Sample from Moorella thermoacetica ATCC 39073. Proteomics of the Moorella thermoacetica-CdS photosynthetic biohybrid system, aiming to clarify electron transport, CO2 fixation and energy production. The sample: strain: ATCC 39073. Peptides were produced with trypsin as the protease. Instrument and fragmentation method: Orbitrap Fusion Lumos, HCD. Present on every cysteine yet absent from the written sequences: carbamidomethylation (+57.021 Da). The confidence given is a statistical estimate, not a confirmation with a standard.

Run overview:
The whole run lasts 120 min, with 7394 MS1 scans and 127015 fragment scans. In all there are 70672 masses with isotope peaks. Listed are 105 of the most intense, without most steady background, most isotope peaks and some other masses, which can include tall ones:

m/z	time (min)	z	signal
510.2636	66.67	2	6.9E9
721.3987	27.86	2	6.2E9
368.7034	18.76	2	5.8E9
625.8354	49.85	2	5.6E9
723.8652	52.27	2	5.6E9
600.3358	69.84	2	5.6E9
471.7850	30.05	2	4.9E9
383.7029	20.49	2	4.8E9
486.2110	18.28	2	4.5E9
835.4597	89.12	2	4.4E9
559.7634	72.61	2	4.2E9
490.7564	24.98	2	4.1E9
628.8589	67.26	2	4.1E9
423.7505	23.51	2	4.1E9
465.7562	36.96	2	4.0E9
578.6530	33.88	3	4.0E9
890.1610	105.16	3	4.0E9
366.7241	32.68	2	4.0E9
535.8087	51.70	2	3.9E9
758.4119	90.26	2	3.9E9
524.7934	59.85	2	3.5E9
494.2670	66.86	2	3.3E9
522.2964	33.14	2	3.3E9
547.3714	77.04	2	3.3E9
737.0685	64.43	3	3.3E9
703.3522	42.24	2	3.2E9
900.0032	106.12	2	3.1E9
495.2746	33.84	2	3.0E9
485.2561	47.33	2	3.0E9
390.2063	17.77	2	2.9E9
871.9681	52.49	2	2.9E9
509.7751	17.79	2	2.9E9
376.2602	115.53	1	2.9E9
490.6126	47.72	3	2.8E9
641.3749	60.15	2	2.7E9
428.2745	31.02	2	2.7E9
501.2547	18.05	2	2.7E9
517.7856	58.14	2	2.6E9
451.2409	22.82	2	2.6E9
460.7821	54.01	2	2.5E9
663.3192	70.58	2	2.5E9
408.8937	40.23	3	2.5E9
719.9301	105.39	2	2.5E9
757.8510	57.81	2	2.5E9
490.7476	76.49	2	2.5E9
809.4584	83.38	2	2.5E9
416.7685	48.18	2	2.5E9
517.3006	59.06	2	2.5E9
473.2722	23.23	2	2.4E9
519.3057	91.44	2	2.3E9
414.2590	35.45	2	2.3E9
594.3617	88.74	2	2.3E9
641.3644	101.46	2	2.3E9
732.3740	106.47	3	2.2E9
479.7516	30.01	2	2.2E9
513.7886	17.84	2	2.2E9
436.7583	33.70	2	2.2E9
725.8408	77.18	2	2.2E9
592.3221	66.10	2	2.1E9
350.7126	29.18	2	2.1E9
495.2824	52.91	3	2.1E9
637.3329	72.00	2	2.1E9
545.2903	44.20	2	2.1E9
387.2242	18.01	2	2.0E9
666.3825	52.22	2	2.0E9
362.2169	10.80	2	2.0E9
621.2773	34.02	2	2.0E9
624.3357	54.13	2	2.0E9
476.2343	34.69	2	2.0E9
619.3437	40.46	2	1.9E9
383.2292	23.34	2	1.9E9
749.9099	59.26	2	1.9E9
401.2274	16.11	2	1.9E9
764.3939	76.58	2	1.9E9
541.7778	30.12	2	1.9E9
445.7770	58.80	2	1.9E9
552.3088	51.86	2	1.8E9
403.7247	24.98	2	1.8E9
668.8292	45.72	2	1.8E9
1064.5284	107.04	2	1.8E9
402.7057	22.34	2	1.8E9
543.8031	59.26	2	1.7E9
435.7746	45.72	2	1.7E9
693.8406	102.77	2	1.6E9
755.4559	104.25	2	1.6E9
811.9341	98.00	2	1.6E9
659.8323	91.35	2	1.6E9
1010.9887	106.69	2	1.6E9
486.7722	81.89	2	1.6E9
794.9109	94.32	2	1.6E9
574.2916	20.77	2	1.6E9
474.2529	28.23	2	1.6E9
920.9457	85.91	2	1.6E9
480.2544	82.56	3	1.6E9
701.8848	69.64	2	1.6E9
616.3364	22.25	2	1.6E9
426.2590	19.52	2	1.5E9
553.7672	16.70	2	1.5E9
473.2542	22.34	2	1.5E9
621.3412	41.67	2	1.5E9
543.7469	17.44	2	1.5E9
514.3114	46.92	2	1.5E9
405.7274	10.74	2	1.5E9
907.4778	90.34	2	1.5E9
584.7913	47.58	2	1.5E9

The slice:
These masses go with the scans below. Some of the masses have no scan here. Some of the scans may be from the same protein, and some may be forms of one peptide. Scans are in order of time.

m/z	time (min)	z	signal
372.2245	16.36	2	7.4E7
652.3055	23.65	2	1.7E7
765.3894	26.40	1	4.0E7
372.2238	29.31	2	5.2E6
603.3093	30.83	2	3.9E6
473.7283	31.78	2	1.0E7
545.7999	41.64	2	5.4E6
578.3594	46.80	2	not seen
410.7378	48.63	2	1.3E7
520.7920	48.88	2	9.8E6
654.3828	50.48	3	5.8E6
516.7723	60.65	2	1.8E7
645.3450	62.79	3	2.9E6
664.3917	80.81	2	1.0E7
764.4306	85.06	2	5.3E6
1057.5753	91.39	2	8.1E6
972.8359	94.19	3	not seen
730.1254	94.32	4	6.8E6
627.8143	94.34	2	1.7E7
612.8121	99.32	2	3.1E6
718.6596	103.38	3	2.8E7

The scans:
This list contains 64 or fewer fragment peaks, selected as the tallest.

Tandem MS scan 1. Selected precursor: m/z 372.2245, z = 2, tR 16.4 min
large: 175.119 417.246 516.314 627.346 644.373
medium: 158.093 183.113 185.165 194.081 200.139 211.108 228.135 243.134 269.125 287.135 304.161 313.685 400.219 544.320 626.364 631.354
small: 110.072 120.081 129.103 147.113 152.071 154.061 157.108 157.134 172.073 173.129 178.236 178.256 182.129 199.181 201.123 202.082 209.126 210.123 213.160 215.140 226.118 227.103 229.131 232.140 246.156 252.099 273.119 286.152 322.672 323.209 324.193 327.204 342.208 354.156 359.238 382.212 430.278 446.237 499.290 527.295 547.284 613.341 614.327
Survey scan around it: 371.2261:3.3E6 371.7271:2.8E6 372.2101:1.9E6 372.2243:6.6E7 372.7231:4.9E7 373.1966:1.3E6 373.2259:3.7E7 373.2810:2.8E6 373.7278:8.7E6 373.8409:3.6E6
Candidate sequences: unknown
A peptide near this m/z would explain some peaks: LSNALAR, 2+, precursor 372.72. Ions: y1 at 175.119; b2 at 201.123; y2 at 246.156; y3 at 359.238; y4 at 430.278; b5 at 499.290; y5 at 544.320; y6 at 631.354

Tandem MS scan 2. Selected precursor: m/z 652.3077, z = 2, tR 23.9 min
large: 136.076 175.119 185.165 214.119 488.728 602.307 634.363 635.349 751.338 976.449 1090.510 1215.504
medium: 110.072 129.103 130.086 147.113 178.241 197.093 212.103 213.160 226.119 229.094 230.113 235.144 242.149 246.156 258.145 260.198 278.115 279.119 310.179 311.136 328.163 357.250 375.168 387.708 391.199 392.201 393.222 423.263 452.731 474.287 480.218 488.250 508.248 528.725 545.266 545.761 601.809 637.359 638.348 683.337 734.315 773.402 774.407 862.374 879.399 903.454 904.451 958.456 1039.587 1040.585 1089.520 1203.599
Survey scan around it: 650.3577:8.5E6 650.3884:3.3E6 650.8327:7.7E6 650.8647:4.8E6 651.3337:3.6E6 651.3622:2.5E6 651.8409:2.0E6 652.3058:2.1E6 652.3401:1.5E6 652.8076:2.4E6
Candidate sequences: {"VNNPQNEDAFR": "confident"}
From: Trk system potassium uptake protein TrkA (Moth_1348, Q2RIS8)
Assignments: y8 at 976.449; y8++ at 488.728; y6 at 751.338; b2 at 214.119; y1 at 175.119; y3 at 393.222; y7 at 879.399; y4 at 508.248; b2-NH3 at 197.093; y8-NH3++ at 480.218; y7-NH3 at 862.374; b3 at 328.163; b3-NH3 at 311.136; y6-NH3 at 734.315

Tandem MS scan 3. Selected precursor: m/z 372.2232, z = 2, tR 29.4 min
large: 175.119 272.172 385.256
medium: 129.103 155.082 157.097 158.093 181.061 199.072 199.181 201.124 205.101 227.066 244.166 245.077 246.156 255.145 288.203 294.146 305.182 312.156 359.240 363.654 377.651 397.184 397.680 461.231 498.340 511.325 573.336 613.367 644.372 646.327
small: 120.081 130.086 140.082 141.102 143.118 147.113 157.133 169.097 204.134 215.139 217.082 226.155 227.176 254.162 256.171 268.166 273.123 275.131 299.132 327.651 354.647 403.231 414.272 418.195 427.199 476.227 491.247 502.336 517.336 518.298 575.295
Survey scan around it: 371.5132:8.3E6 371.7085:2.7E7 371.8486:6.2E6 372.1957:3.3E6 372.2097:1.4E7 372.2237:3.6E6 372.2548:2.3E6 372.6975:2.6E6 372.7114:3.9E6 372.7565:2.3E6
Candidate sequences: {"VAGILDR": "tentative", "VAVEVAR": "doubtful"}
From: Monosaccharide ABC transporter ATP-binding protein, CUT2 family (Moth_0613, Q2RKU6), if the peptide is right
Assignments (top candidate): y1 at 175.119; y1-NH3 at 158.093; y5 at 573.336; y6 at 644.372; a2 at 143.118; y3 at 403.231; y2-NH3 at 273.123

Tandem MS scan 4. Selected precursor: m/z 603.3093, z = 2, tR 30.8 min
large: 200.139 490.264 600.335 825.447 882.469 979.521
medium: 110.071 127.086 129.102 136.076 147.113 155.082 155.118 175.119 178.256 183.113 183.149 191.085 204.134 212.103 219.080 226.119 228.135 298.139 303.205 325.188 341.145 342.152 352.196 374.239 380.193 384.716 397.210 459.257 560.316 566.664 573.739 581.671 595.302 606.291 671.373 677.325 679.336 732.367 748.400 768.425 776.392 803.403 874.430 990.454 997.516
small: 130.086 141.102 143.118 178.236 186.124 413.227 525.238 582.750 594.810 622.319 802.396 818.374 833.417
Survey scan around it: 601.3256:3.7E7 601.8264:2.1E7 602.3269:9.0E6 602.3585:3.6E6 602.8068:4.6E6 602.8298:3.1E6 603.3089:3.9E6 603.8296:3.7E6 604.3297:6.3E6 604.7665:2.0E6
Candidate sequences: unassigned
A peptide near this m/z would explain some peaks: NLPGGPAPEAVGK, 2+, precursor 603.83. Ions: y1 at 147.113; y2 at 204.134; b2 at 228.135; y3 at 303.205; b3 at 325.188; y4 at 374.239; y6 at 600.335; y7 at 671.373; y8 at 768.425; y9 at 825.447; b9 at 833.417; y10 at 882.469; y11 at 979.521

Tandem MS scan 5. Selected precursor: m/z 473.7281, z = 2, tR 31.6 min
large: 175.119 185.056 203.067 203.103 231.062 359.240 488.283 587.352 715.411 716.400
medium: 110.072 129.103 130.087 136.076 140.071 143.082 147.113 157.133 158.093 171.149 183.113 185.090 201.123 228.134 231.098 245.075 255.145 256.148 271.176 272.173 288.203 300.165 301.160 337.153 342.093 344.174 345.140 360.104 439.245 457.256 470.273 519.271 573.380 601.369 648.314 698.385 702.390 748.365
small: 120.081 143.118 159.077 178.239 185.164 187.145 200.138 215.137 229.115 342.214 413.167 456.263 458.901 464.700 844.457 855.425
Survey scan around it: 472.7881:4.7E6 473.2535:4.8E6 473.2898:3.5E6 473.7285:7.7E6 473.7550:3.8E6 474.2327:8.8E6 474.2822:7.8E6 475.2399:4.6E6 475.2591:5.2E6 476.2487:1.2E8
Candidate sequences: {"DDEVEALR": "confident"}
From: Trk system potassium uptake protein TrkA (Moth_1348, Q2RIS8)
Assignments: y4 at 488.283; y1 at 175.119; y5 at 587.352; y6 at 716.400; y3 at 359.240; b2 at 231.062; a2 at 203.067; b3 at 360.104; y6-H2O at 698.385; y4-H2O at 470.273; y1-NH3 at 158.093; y2 at 288.203; y2-NH3 at 271.176; b3-H2O at 342.093; internal DE at 245.075; y3-NH3 at 342.214

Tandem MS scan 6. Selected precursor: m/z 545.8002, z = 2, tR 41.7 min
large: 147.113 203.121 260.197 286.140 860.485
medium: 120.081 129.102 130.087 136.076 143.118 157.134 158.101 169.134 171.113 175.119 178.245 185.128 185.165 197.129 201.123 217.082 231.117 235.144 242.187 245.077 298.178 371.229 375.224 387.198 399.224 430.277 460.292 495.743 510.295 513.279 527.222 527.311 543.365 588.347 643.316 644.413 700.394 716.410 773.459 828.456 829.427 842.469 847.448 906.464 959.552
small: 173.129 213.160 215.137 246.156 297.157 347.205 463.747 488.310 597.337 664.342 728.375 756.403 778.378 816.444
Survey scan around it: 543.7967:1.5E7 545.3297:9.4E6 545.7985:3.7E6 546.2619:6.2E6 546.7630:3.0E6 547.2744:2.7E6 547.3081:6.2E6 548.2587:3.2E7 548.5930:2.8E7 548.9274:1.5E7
Candidate sequences: {"MVSETIAIAR": "confident"}
From: Monosaccharide ABC transporter ATP-binding protein, CUT2 family (Moth_0613, Q2RKU6)
Assignments: y8 at 860.485; a2 at 203.121; y1 at 175.119; y6 at 644.413; b6-H2O at 643.316; y8-H2O at 842.469; y9 at 959.552; b2 at 231.117; y7 at 773.459; y4 at 430.277; y5 at 543.365; y2 at 246.156

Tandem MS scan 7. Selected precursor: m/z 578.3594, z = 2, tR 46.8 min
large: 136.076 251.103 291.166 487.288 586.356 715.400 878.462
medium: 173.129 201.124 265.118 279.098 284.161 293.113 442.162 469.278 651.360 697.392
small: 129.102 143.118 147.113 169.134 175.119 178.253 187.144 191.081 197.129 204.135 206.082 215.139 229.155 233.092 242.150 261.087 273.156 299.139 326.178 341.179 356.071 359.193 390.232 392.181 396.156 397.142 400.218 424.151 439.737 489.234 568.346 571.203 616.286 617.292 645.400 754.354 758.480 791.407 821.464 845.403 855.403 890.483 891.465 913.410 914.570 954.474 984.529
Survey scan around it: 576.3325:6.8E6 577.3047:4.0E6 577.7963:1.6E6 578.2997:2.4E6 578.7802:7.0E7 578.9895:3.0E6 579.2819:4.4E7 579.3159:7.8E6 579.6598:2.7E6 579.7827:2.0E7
Candidate sequences: {"LQGVILAQSVK": "tentative"}
From: Monosaccharide ABC transporter ATP-binding protein, CUT2 family (Moth_0613, Q2RKU6), if the peptide is right
Assignments: y9 at 914.570; y2-NH3 at 229.155; y1 at 147.113; y1-H2O at 129.102; b2 at 242.150; y7 at 758.480; y6 at 645.400
Probable second peptide in the scan: DYYEVPVSGK, 2+, precursor 578.78. Ions: y2 at 204.135; b2 at 279.098; y3 at 291.166; b3 at 442.162; y5 at 487.288; b4 at 571.203; y6 at 586.356; y7 at 715.400; y8 at 878.462

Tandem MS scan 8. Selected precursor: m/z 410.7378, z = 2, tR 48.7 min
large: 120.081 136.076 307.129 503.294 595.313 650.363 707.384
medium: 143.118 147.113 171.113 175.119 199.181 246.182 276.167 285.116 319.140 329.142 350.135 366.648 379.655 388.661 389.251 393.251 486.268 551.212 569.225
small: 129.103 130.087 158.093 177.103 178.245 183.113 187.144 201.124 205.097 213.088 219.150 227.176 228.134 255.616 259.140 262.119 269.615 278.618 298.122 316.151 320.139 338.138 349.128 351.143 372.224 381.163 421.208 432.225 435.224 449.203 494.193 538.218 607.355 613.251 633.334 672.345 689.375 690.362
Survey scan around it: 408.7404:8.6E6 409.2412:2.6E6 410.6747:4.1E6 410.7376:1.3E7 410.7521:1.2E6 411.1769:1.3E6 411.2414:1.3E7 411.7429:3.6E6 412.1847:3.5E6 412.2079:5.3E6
Candidate sequences: {"IGFNLTR": "confident"}
From: Trk system potassium uptake protein TrkA (Moth_1348, Q2RIS8)
Assignments: y6 at 707.384; imm(F) at 120.081; y4 at 503.294; y5 at 650.363; y1 at 175.119; y3 at 389.251; b2 at 171.113; y2 at 276.167; y4-NH3 at 486.268; a2 at 143.118; internal GFN at 319.140; y6-NH3 at 690.362; internal GF-CO at 177.103; y2-NH3 at 259.140; internal FN at 262.119; y3-NH3 at 372.224; b4 at 432.225; y1-NH3 at 158.093; y6-H2O at 689.375; internal NL at 228.134; internal GF at 205.097; y5-NH3 at 633.334

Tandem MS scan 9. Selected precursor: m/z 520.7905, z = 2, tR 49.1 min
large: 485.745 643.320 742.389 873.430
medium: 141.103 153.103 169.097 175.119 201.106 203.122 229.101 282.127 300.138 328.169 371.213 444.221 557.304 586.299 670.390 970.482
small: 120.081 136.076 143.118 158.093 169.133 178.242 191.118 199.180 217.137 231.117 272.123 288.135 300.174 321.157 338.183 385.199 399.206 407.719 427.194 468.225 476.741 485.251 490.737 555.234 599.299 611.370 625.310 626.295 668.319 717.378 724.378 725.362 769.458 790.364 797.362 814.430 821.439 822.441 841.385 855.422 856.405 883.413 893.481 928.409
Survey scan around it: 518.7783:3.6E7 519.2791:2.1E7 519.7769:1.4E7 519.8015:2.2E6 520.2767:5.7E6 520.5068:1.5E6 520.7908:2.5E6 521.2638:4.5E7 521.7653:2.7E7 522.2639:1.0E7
Candidate sequences: {"GDVVLLPGDR": "fairly confident"}
From: Trk system potassium uptake protein TrkA (Moth_1348, Q2RIS8)
Assignments: y1 at 175.119; y6 at 670.390; y4 at 444.221; y5 at 557.304; b3 at 272.123; y7 at 769.458; y4-NH3 at 427.194; y1-NH3 at 158.093
Probable second peptide in the scan: APMVGTFYR, 2+, precursor 521.26. Ions: b2 at 169.097; b3 at 300.138; y2 at 338.183; b4 at 399.206; y3 at 485.251; y4 at 586.299; y5 at 643.320; y6 at 742.389; y7 at 873.430; y8 at 970.482

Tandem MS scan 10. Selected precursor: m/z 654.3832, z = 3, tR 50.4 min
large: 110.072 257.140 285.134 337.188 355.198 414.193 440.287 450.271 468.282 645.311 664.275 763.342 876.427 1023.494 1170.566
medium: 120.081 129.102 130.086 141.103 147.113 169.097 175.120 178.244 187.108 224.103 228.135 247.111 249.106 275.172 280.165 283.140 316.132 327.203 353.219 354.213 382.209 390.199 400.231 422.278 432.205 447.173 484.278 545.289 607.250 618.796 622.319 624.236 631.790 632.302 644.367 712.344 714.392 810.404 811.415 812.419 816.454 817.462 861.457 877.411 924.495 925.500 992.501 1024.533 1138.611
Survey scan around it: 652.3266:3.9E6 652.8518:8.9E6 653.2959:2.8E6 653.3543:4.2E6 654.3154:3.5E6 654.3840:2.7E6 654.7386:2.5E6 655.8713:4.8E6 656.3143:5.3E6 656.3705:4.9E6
Candidate sequences: no reliable match

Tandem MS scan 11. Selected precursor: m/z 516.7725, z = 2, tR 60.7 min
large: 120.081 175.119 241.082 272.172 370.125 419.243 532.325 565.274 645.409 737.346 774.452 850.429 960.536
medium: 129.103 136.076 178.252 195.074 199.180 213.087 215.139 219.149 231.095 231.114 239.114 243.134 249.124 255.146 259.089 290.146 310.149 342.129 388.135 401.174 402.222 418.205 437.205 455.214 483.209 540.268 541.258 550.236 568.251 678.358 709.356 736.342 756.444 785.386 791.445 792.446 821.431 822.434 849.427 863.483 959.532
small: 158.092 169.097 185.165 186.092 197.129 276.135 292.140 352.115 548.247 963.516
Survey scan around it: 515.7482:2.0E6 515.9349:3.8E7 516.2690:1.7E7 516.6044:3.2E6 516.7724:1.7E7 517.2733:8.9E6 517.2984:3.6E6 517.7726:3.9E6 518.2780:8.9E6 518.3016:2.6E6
Candidate sequences: {"EEELIFPR": "confident"}
From: Trk system potassium uptake protein TrkA (Moth_1348, Q2RIS8)
Assignments: y3 at 419.243; y4 at 532.325; y6 at 774.452; imm(F) at 120.081; y5 at 645.409; y1 at 175.119; b3-H2O at 370.125; y2 at 272.172; b2-H2O at 241.082; b4-H2O at 483.209; y2-NH3 at 255.146; b2 at 259.089; b3 at 388.135; y6-H2O at 756.444; a2 at 231.095; internal EL at 243.134; internal EL-CO at 215.139; y1-NH3 at 158.092
Probable second peptide in the scan: EFATHPALIFQDR, 3+, precursor 515.60. Ions: y2 at 290.146; y3 at 418.205; y4 at 565.274; y5 at 678.358; y6 at 791.445; y8 at 959.532

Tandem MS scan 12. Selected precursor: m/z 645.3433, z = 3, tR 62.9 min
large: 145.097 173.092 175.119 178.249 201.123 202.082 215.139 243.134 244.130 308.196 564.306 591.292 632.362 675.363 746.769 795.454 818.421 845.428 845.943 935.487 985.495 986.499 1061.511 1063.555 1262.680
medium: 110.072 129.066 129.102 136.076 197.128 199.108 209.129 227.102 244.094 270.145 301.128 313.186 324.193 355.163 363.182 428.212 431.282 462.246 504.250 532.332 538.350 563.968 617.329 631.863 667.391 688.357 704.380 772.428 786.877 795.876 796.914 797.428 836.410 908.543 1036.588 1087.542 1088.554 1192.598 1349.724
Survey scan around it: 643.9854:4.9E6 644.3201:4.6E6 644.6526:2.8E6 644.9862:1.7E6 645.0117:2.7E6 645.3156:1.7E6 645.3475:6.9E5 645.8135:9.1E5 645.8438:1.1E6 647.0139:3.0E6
Candidate sequences: unassigned

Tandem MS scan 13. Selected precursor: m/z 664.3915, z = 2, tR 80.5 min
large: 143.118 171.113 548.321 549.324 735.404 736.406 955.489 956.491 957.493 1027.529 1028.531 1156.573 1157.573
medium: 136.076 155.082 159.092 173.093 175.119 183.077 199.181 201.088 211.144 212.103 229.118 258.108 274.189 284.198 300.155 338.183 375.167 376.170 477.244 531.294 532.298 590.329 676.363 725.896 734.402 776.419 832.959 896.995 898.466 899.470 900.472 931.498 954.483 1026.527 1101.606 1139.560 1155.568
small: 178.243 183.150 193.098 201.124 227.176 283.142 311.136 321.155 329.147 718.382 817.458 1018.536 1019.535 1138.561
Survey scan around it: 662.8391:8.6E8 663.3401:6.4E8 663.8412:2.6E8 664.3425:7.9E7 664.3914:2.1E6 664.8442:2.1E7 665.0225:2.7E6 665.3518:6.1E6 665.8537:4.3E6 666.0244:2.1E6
Candidate sequences: {"LLGINNIINSTR": "fairly confident"}
From: Trk system potassium uptake protein TrkA (Moth_1348, Q2RIS8)
Assignments: y1 at 175.119; y8 at 931.498; y10 at 1101.606; y5 at 590.329; a2 at 199.181; b3 at 284.198; y4 at 477.244; b2 at 227.176; y7 at 817.458
Probable second peptide in the scan: AVEAGYWPLYR, 2+, precursor 662.84. Ions: b2 at 171.113; b3 at 300.155; y2 at 338.183; y4 at 548.321; y5 at 734.402; y7 at 954.483

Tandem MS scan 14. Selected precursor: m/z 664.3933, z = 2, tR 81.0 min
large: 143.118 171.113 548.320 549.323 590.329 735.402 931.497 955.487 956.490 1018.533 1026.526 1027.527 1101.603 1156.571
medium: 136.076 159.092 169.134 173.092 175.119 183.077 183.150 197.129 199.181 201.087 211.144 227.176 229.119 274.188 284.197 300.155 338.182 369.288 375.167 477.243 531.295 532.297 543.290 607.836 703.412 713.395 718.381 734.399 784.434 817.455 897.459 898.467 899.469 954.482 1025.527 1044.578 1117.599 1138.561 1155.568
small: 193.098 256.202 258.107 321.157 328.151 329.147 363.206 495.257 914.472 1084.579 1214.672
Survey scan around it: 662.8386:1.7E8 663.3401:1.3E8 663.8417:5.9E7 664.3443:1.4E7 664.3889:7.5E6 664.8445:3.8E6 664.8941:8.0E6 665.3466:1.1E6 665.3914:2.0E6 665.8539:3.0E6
The same precursor as scan 13 and at about the same time. Recurring here: that scan's b2, b3, y1, y4, y5, y7, y8 and y10.
Candidate sequences: {"LLGINNIINSTR": "fairly confident"}
From: Trk system potassium uptake protein TrkA (Moth_1348, Q2RIS8)
Assignments: y8 at 931.497; y10 at 1101.603; y5 at 590.329; a2 at 199.181; y1 at 175.119; b3 at 284.197; y7 at 817.455; y4 at 477.243; b2 at 227.176; y6 at 703.412; y9 at 1044.578; y8-NH3 at 914.472; a3 at 256.202; y10-NH3 at 1084.579
Probable second peptide in the scan: AVEAGYWPLYR, 2+, precursor 662.84. Ions: b2 at 171.113; b3 at 300.155; y2 at 338.182; y4 at 548.320; y5 at 734.399; y6 at 897.459; y7 at 954.482; y8 at 1025.527

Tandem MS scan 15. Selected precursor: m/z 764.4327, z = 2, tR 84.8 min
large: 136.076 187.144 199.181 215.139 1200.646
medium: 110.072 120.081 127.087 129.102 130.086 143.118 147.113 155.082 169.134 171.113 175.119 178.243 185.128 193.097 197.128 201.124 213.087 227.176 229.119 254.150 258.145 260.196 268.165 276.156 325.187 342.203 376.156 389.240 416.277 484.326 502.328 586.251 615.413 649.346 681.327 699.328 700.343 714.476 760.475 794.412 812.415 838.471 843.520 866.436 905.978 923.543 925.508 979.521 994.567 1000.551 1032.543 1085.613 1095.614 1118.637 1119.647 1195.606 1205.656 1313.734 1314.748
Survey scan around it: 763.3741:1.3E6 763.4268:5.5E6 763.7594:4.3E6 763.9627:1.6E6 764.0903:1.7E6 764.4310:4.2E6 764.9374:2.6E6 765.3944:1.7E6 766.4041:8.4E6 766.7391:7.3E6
Candidate sequences: {"TLLDGGQEVLLIEK": "confident"}
From: Trk system potassium uptake protein TrkA (Moth_1348, Q2RIS8)
Assignments: a2 at 187.144; b2 at 215.139; y11 at 1200.646; y2 at 276.156; y5 at 615.413; y4 at 502.328; y1 at 147.113; y1-H2O at 129.102; y3 at 389.240; b2-H2O at 197.128; y12 iso1 at 1314.748; y2-H2O at 258.145; y12 at 1313.734; y10 at 1085.613; internal LLD at 342.203; y7 at 843.520; y1-NH3 at 130.086; y6 at 714.476

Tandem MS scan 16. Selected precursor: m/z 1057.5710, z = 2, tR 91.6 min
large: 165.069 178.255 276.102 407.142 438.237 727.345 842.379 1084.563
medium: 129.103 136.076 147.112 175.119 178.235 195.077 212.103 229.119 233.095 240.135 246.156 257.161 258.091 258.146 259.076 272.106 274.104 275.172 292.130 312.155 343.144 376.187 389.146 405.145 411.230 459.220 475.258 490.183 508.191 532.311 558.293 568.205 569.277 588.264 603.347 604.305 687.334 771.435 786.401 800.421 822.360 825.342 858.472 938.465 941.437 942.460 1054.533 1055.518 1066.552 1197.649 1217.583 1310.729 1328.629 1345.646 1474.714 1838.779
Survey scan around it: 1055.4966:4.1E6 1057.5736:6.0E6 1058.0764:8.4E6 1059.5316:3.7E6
Candidate sequences: {"VEFVETVLLPESPAANTAVK": "confident"}
From: Trk system potassium uptake protein TrkA (Moth_1348, Q2RIS8)
Assignments: y11 at 1084.563; y8 at 771.435; b6-H2O at 687.334; y12 at 1197.649; y9 at 858.472; b2 at 229.119; y13 at 1310.729; b3 at 376.187; y1-H2O at 129.103; b4 at 475.258; y1 at 147.112; y5 at 532.311; y11-H2O at 1066.552; internal PAA at 240.135; y6 at 603.347; b5 at 604.305; b7-H2O at 786.401

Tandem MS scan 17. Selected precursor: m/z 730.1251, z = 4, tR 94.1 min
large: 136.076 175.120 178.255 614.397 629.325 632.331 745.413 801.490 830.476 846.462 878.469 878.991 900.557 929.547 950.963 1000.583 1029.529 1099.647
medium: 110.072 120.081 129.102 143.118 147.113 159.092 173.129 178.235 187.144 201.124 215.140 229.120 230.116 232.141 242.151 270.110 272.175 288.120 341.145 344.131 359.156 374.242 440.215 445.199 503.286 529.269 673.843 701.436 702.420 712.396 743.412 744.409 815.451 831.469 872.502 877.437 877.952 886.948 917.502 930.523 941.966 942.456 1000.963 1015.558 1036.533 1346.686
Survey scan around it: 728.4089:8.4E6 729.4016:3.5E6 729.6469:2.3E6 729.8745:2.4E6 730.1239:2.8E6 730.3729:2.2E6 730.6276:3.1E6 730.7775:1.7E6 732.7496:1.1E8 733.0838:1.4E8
Candidate sequences: {"WLEDHLGQVVLHGDATEVATLEEAGVK isolated at M+1": "fairly confident"}
From: Trk system potassium uptake protein TrkA (Moth_1348, Q2RIS8)
Assignments: b17++ at 950.963; y6 at 632.331; y8 at 846.462; y7 at 745.413; b16-H2O++ at 877.437; b17-NH3++ at 942.456; y9 at 917.502; y1-H2O at 129.102; imm(H) at 110.072; a2 at 272.175; b17-H2O++ at 941.966; internal DAT at 288.120; y1 at 147.113; internal DAT-H2O at 270.110; imm(W) at 159.092; y5 at 503.286; y4 at 374.242

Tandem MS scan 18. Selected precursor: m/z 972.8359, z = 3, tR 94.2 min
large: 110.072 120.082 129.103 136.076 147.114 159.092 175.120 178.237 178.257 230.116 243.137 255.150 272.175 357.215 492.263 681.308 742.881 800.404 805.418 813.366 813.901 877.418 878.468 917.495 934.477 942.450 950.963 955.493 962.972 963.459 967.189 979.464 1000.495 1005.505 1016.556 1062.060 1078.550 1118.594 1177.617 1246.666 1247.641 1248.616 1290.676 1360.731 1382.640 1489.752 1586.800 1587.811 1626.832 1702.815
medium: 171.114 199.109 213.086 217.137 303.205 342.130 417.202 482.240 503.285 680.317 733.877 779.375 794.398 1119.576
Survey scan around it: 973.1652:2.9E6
Candidate sequences: {"WLEDHLGQVVLHGDATEVATLEEAGVK": "fairly confident"}
From: Trk system potassium uptake protein TrkA (Moth_1348, Q2RIS8)
Assignments: imm(H) at 110.072; a2 at 272.175; y16++ at 813.901; y15 at 1489.752; y1-H2O at 129.103; y22++ at 1118.594; y4-NH3 at 357.215; b10 at 1177.617; b17++ at 950.963; y1 at 147.114; b9 at 1078.550; b13++ at 742.881; b11 at 1290.676; y9 at 917.495; b18++ at 1000.495; y16 at 1626.832; b8 at 979.464; b5 at 681.308; y10 at 1016.556; y12 at 1246.666; b14++ at 800.404; imm(W) at 159.092; y21++ at 1062.060; b17-NH3++ at 942.450; y5-H2O++ at 243.137; y3 at 303.205; b6 at 794.398; b7-H2O++ at 417.202; b13-H2O++ at 733.877; y5 at 503.285; internal LG at 171.114

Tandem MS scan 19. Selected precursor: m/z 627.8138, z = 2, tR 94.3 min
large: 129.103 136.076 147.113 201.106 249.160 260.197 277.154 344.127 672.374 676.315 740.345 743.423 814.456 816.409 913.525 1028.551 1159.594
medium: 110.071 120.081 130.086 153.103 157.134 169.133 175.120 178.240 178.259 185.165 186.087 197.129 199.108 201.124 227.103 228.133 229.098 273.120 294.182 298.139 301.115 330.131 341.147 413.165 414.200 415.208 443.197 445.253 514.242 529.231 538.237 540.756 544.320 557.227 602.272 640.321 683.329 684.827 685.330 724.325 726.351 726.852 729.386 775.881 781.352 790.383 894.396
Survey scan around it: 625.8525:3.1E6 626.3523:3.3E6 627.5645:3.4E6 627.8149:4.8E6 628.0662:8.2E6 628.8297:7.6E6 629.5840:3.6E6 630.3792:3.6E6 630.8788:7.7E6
Candidate sequences: no peptide assigned

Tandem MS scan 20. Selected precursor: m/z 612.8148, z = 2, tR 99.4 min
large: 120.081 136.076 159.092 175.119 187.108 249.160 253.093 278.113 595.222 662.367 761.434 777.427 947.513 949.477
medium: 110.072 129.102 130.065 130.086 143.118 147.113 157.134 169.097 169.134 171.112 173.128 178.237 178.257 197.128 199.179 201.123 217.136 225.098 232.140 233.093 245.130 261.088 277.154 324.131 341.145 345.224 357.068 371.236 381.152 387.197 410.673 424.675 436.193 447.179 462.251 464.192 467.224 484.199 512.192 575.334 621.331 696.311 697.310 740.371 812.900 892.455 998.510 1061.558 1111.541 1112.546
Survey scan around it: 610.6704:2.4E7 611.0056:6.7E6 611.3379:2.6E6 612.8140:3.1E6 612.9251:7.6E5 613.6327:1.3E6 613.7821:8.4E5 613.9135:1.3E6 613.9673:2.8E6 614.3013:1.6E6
Candidate sequences: {"YNWVSLMVGR": "confident"}
From: Monosaccharide ABC transporter ATP-binding protein, CUT2 family (Moth_0613, Q2RKU6)
Assignments: y6 at 662.367; imm(Y) at 136.076; y7 at 761.434; y8 at 947.513; b2 at 278.113; imm(W) at 159.092; y1 at 175.119; internal VS at 187.108; b2-NH3 at 261.088; b3 at 464.192; internal LM-CO at 217.136; y2 at 232.140; y5 at 575.334; internal SL at 201.123; internal VS-H2O at 169.097; internal SL-CO at 173.128; y9 at 1061.558; y4 at 462.251; internal LM at 245.130

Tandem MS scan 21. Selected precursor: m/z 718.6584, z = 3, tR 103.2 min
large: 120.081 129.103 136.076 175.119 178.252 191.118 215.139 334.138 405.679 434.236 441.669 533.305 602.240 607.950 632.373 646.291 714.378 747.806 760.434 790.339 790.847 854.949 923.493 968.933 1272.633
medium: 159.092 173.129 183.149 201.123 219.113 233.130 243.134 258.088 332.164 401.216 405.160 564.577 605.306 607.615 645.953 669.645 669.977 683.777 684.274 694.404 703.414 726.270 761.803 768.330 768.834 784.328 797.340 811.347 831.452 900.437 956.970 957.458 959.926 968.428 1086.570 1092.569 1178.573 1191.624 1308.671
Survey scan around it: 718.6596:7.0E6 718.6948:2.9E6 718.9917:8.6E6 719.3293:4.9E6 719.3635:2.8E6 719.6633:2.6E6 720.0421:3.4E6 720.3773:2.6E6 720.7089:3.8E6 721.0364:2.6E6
Candidate sequences: no peptide assigned

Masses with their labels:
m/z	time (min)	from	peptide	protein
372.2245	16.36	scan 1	not assigned	-
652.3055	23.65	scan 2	VNNPQNEDAFR	Trk system potassium uptake protein TrkA (Q2RIS8)
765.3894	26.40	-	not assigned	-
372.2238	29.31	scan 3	VAGILDR (uncertain)	Monosaccharide ABC transporter ATP-binding protein, CUT2 family (Q2RKU6), if the peptide is right
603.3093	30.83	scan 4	not assigned	-
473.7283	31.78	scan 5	DDEVEALR	Trk system potassium uptake protein TrkA (Q2RIS8)
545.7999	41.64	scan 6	MVSETIAIAR	Monosaccharide ABC transporter ATP-binding protein, CUT2 family (Q2RKU6)
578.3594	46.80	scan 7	LQGVILAQSVK (uncertain)	Monosaccharide ABC transporter ATP-binding protein, CUT2 family (Q2RKU6), if the peptide is right
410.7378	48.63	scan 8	IGFNLTR	Trk system potassium uptake protein TrkA (Q2RIS8)
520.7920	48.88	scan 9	GDVVLLPGDR	Trk system potassium uptake protein TrkA (Q2RIS8)
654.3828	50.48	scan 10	not assigned	-
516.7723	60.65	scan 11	EEELIFPR	Trk system potassium uptake protein TrkA (Q2RIS8)
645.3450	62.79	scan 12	not assigned	-
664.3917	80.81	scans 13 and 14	LLGINNIINSTR	Trk system potassium uptake protein TrkA (Q2RIS8)
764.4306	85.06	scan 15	TLLDGGQEVLLIEK	Trk system potassium uptake protein TrkA (Q2RIS8)
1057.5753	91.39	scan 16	VEFVETVLLPESPAANTAVK	Trk system potassium uptake protein TrkA (Q2RIS8)
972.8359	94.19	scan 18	WLEDHLGQVVLHGDATEVATLEEAGVK	Trk system potassium uptake protein TrkA (Q2RIS8)
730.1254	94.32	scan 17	WLEDHLGQVVLHGDATEVATLEEAGVK isolated at M+1	Trk system potassium uptake protein TrkA (Q2RIS8)
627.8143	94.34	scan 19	not assigned	-
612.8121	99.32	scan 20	YNWVSLMVGR	Monosaccharide ABC transporter ATP-binding protein, CUT2 family (Q2RKU6)
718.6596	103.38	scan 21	not assigned	-

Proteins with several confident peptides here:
- Scans 2, 5, 8, 9, 11, 13, 14, 15, 16, 17 and 18: 9 peptides of Trk system potassium uptake protein TrkA (Moth_1348, Q2RIS8). These scans cover residues 11-31, 38-64, 99-121, 147-166, 182-199 and 206-213 of its 220 residues.
- Scans 6 and 20: 2 peptides of Monosaccharide ABC transporter ATP-binding protein, CUT2 family (Moth_0613, Q2RKU6). These scans cover residues 119-128 and 232-241 of its 497 residues. Scans 3 and 7 may belong here too.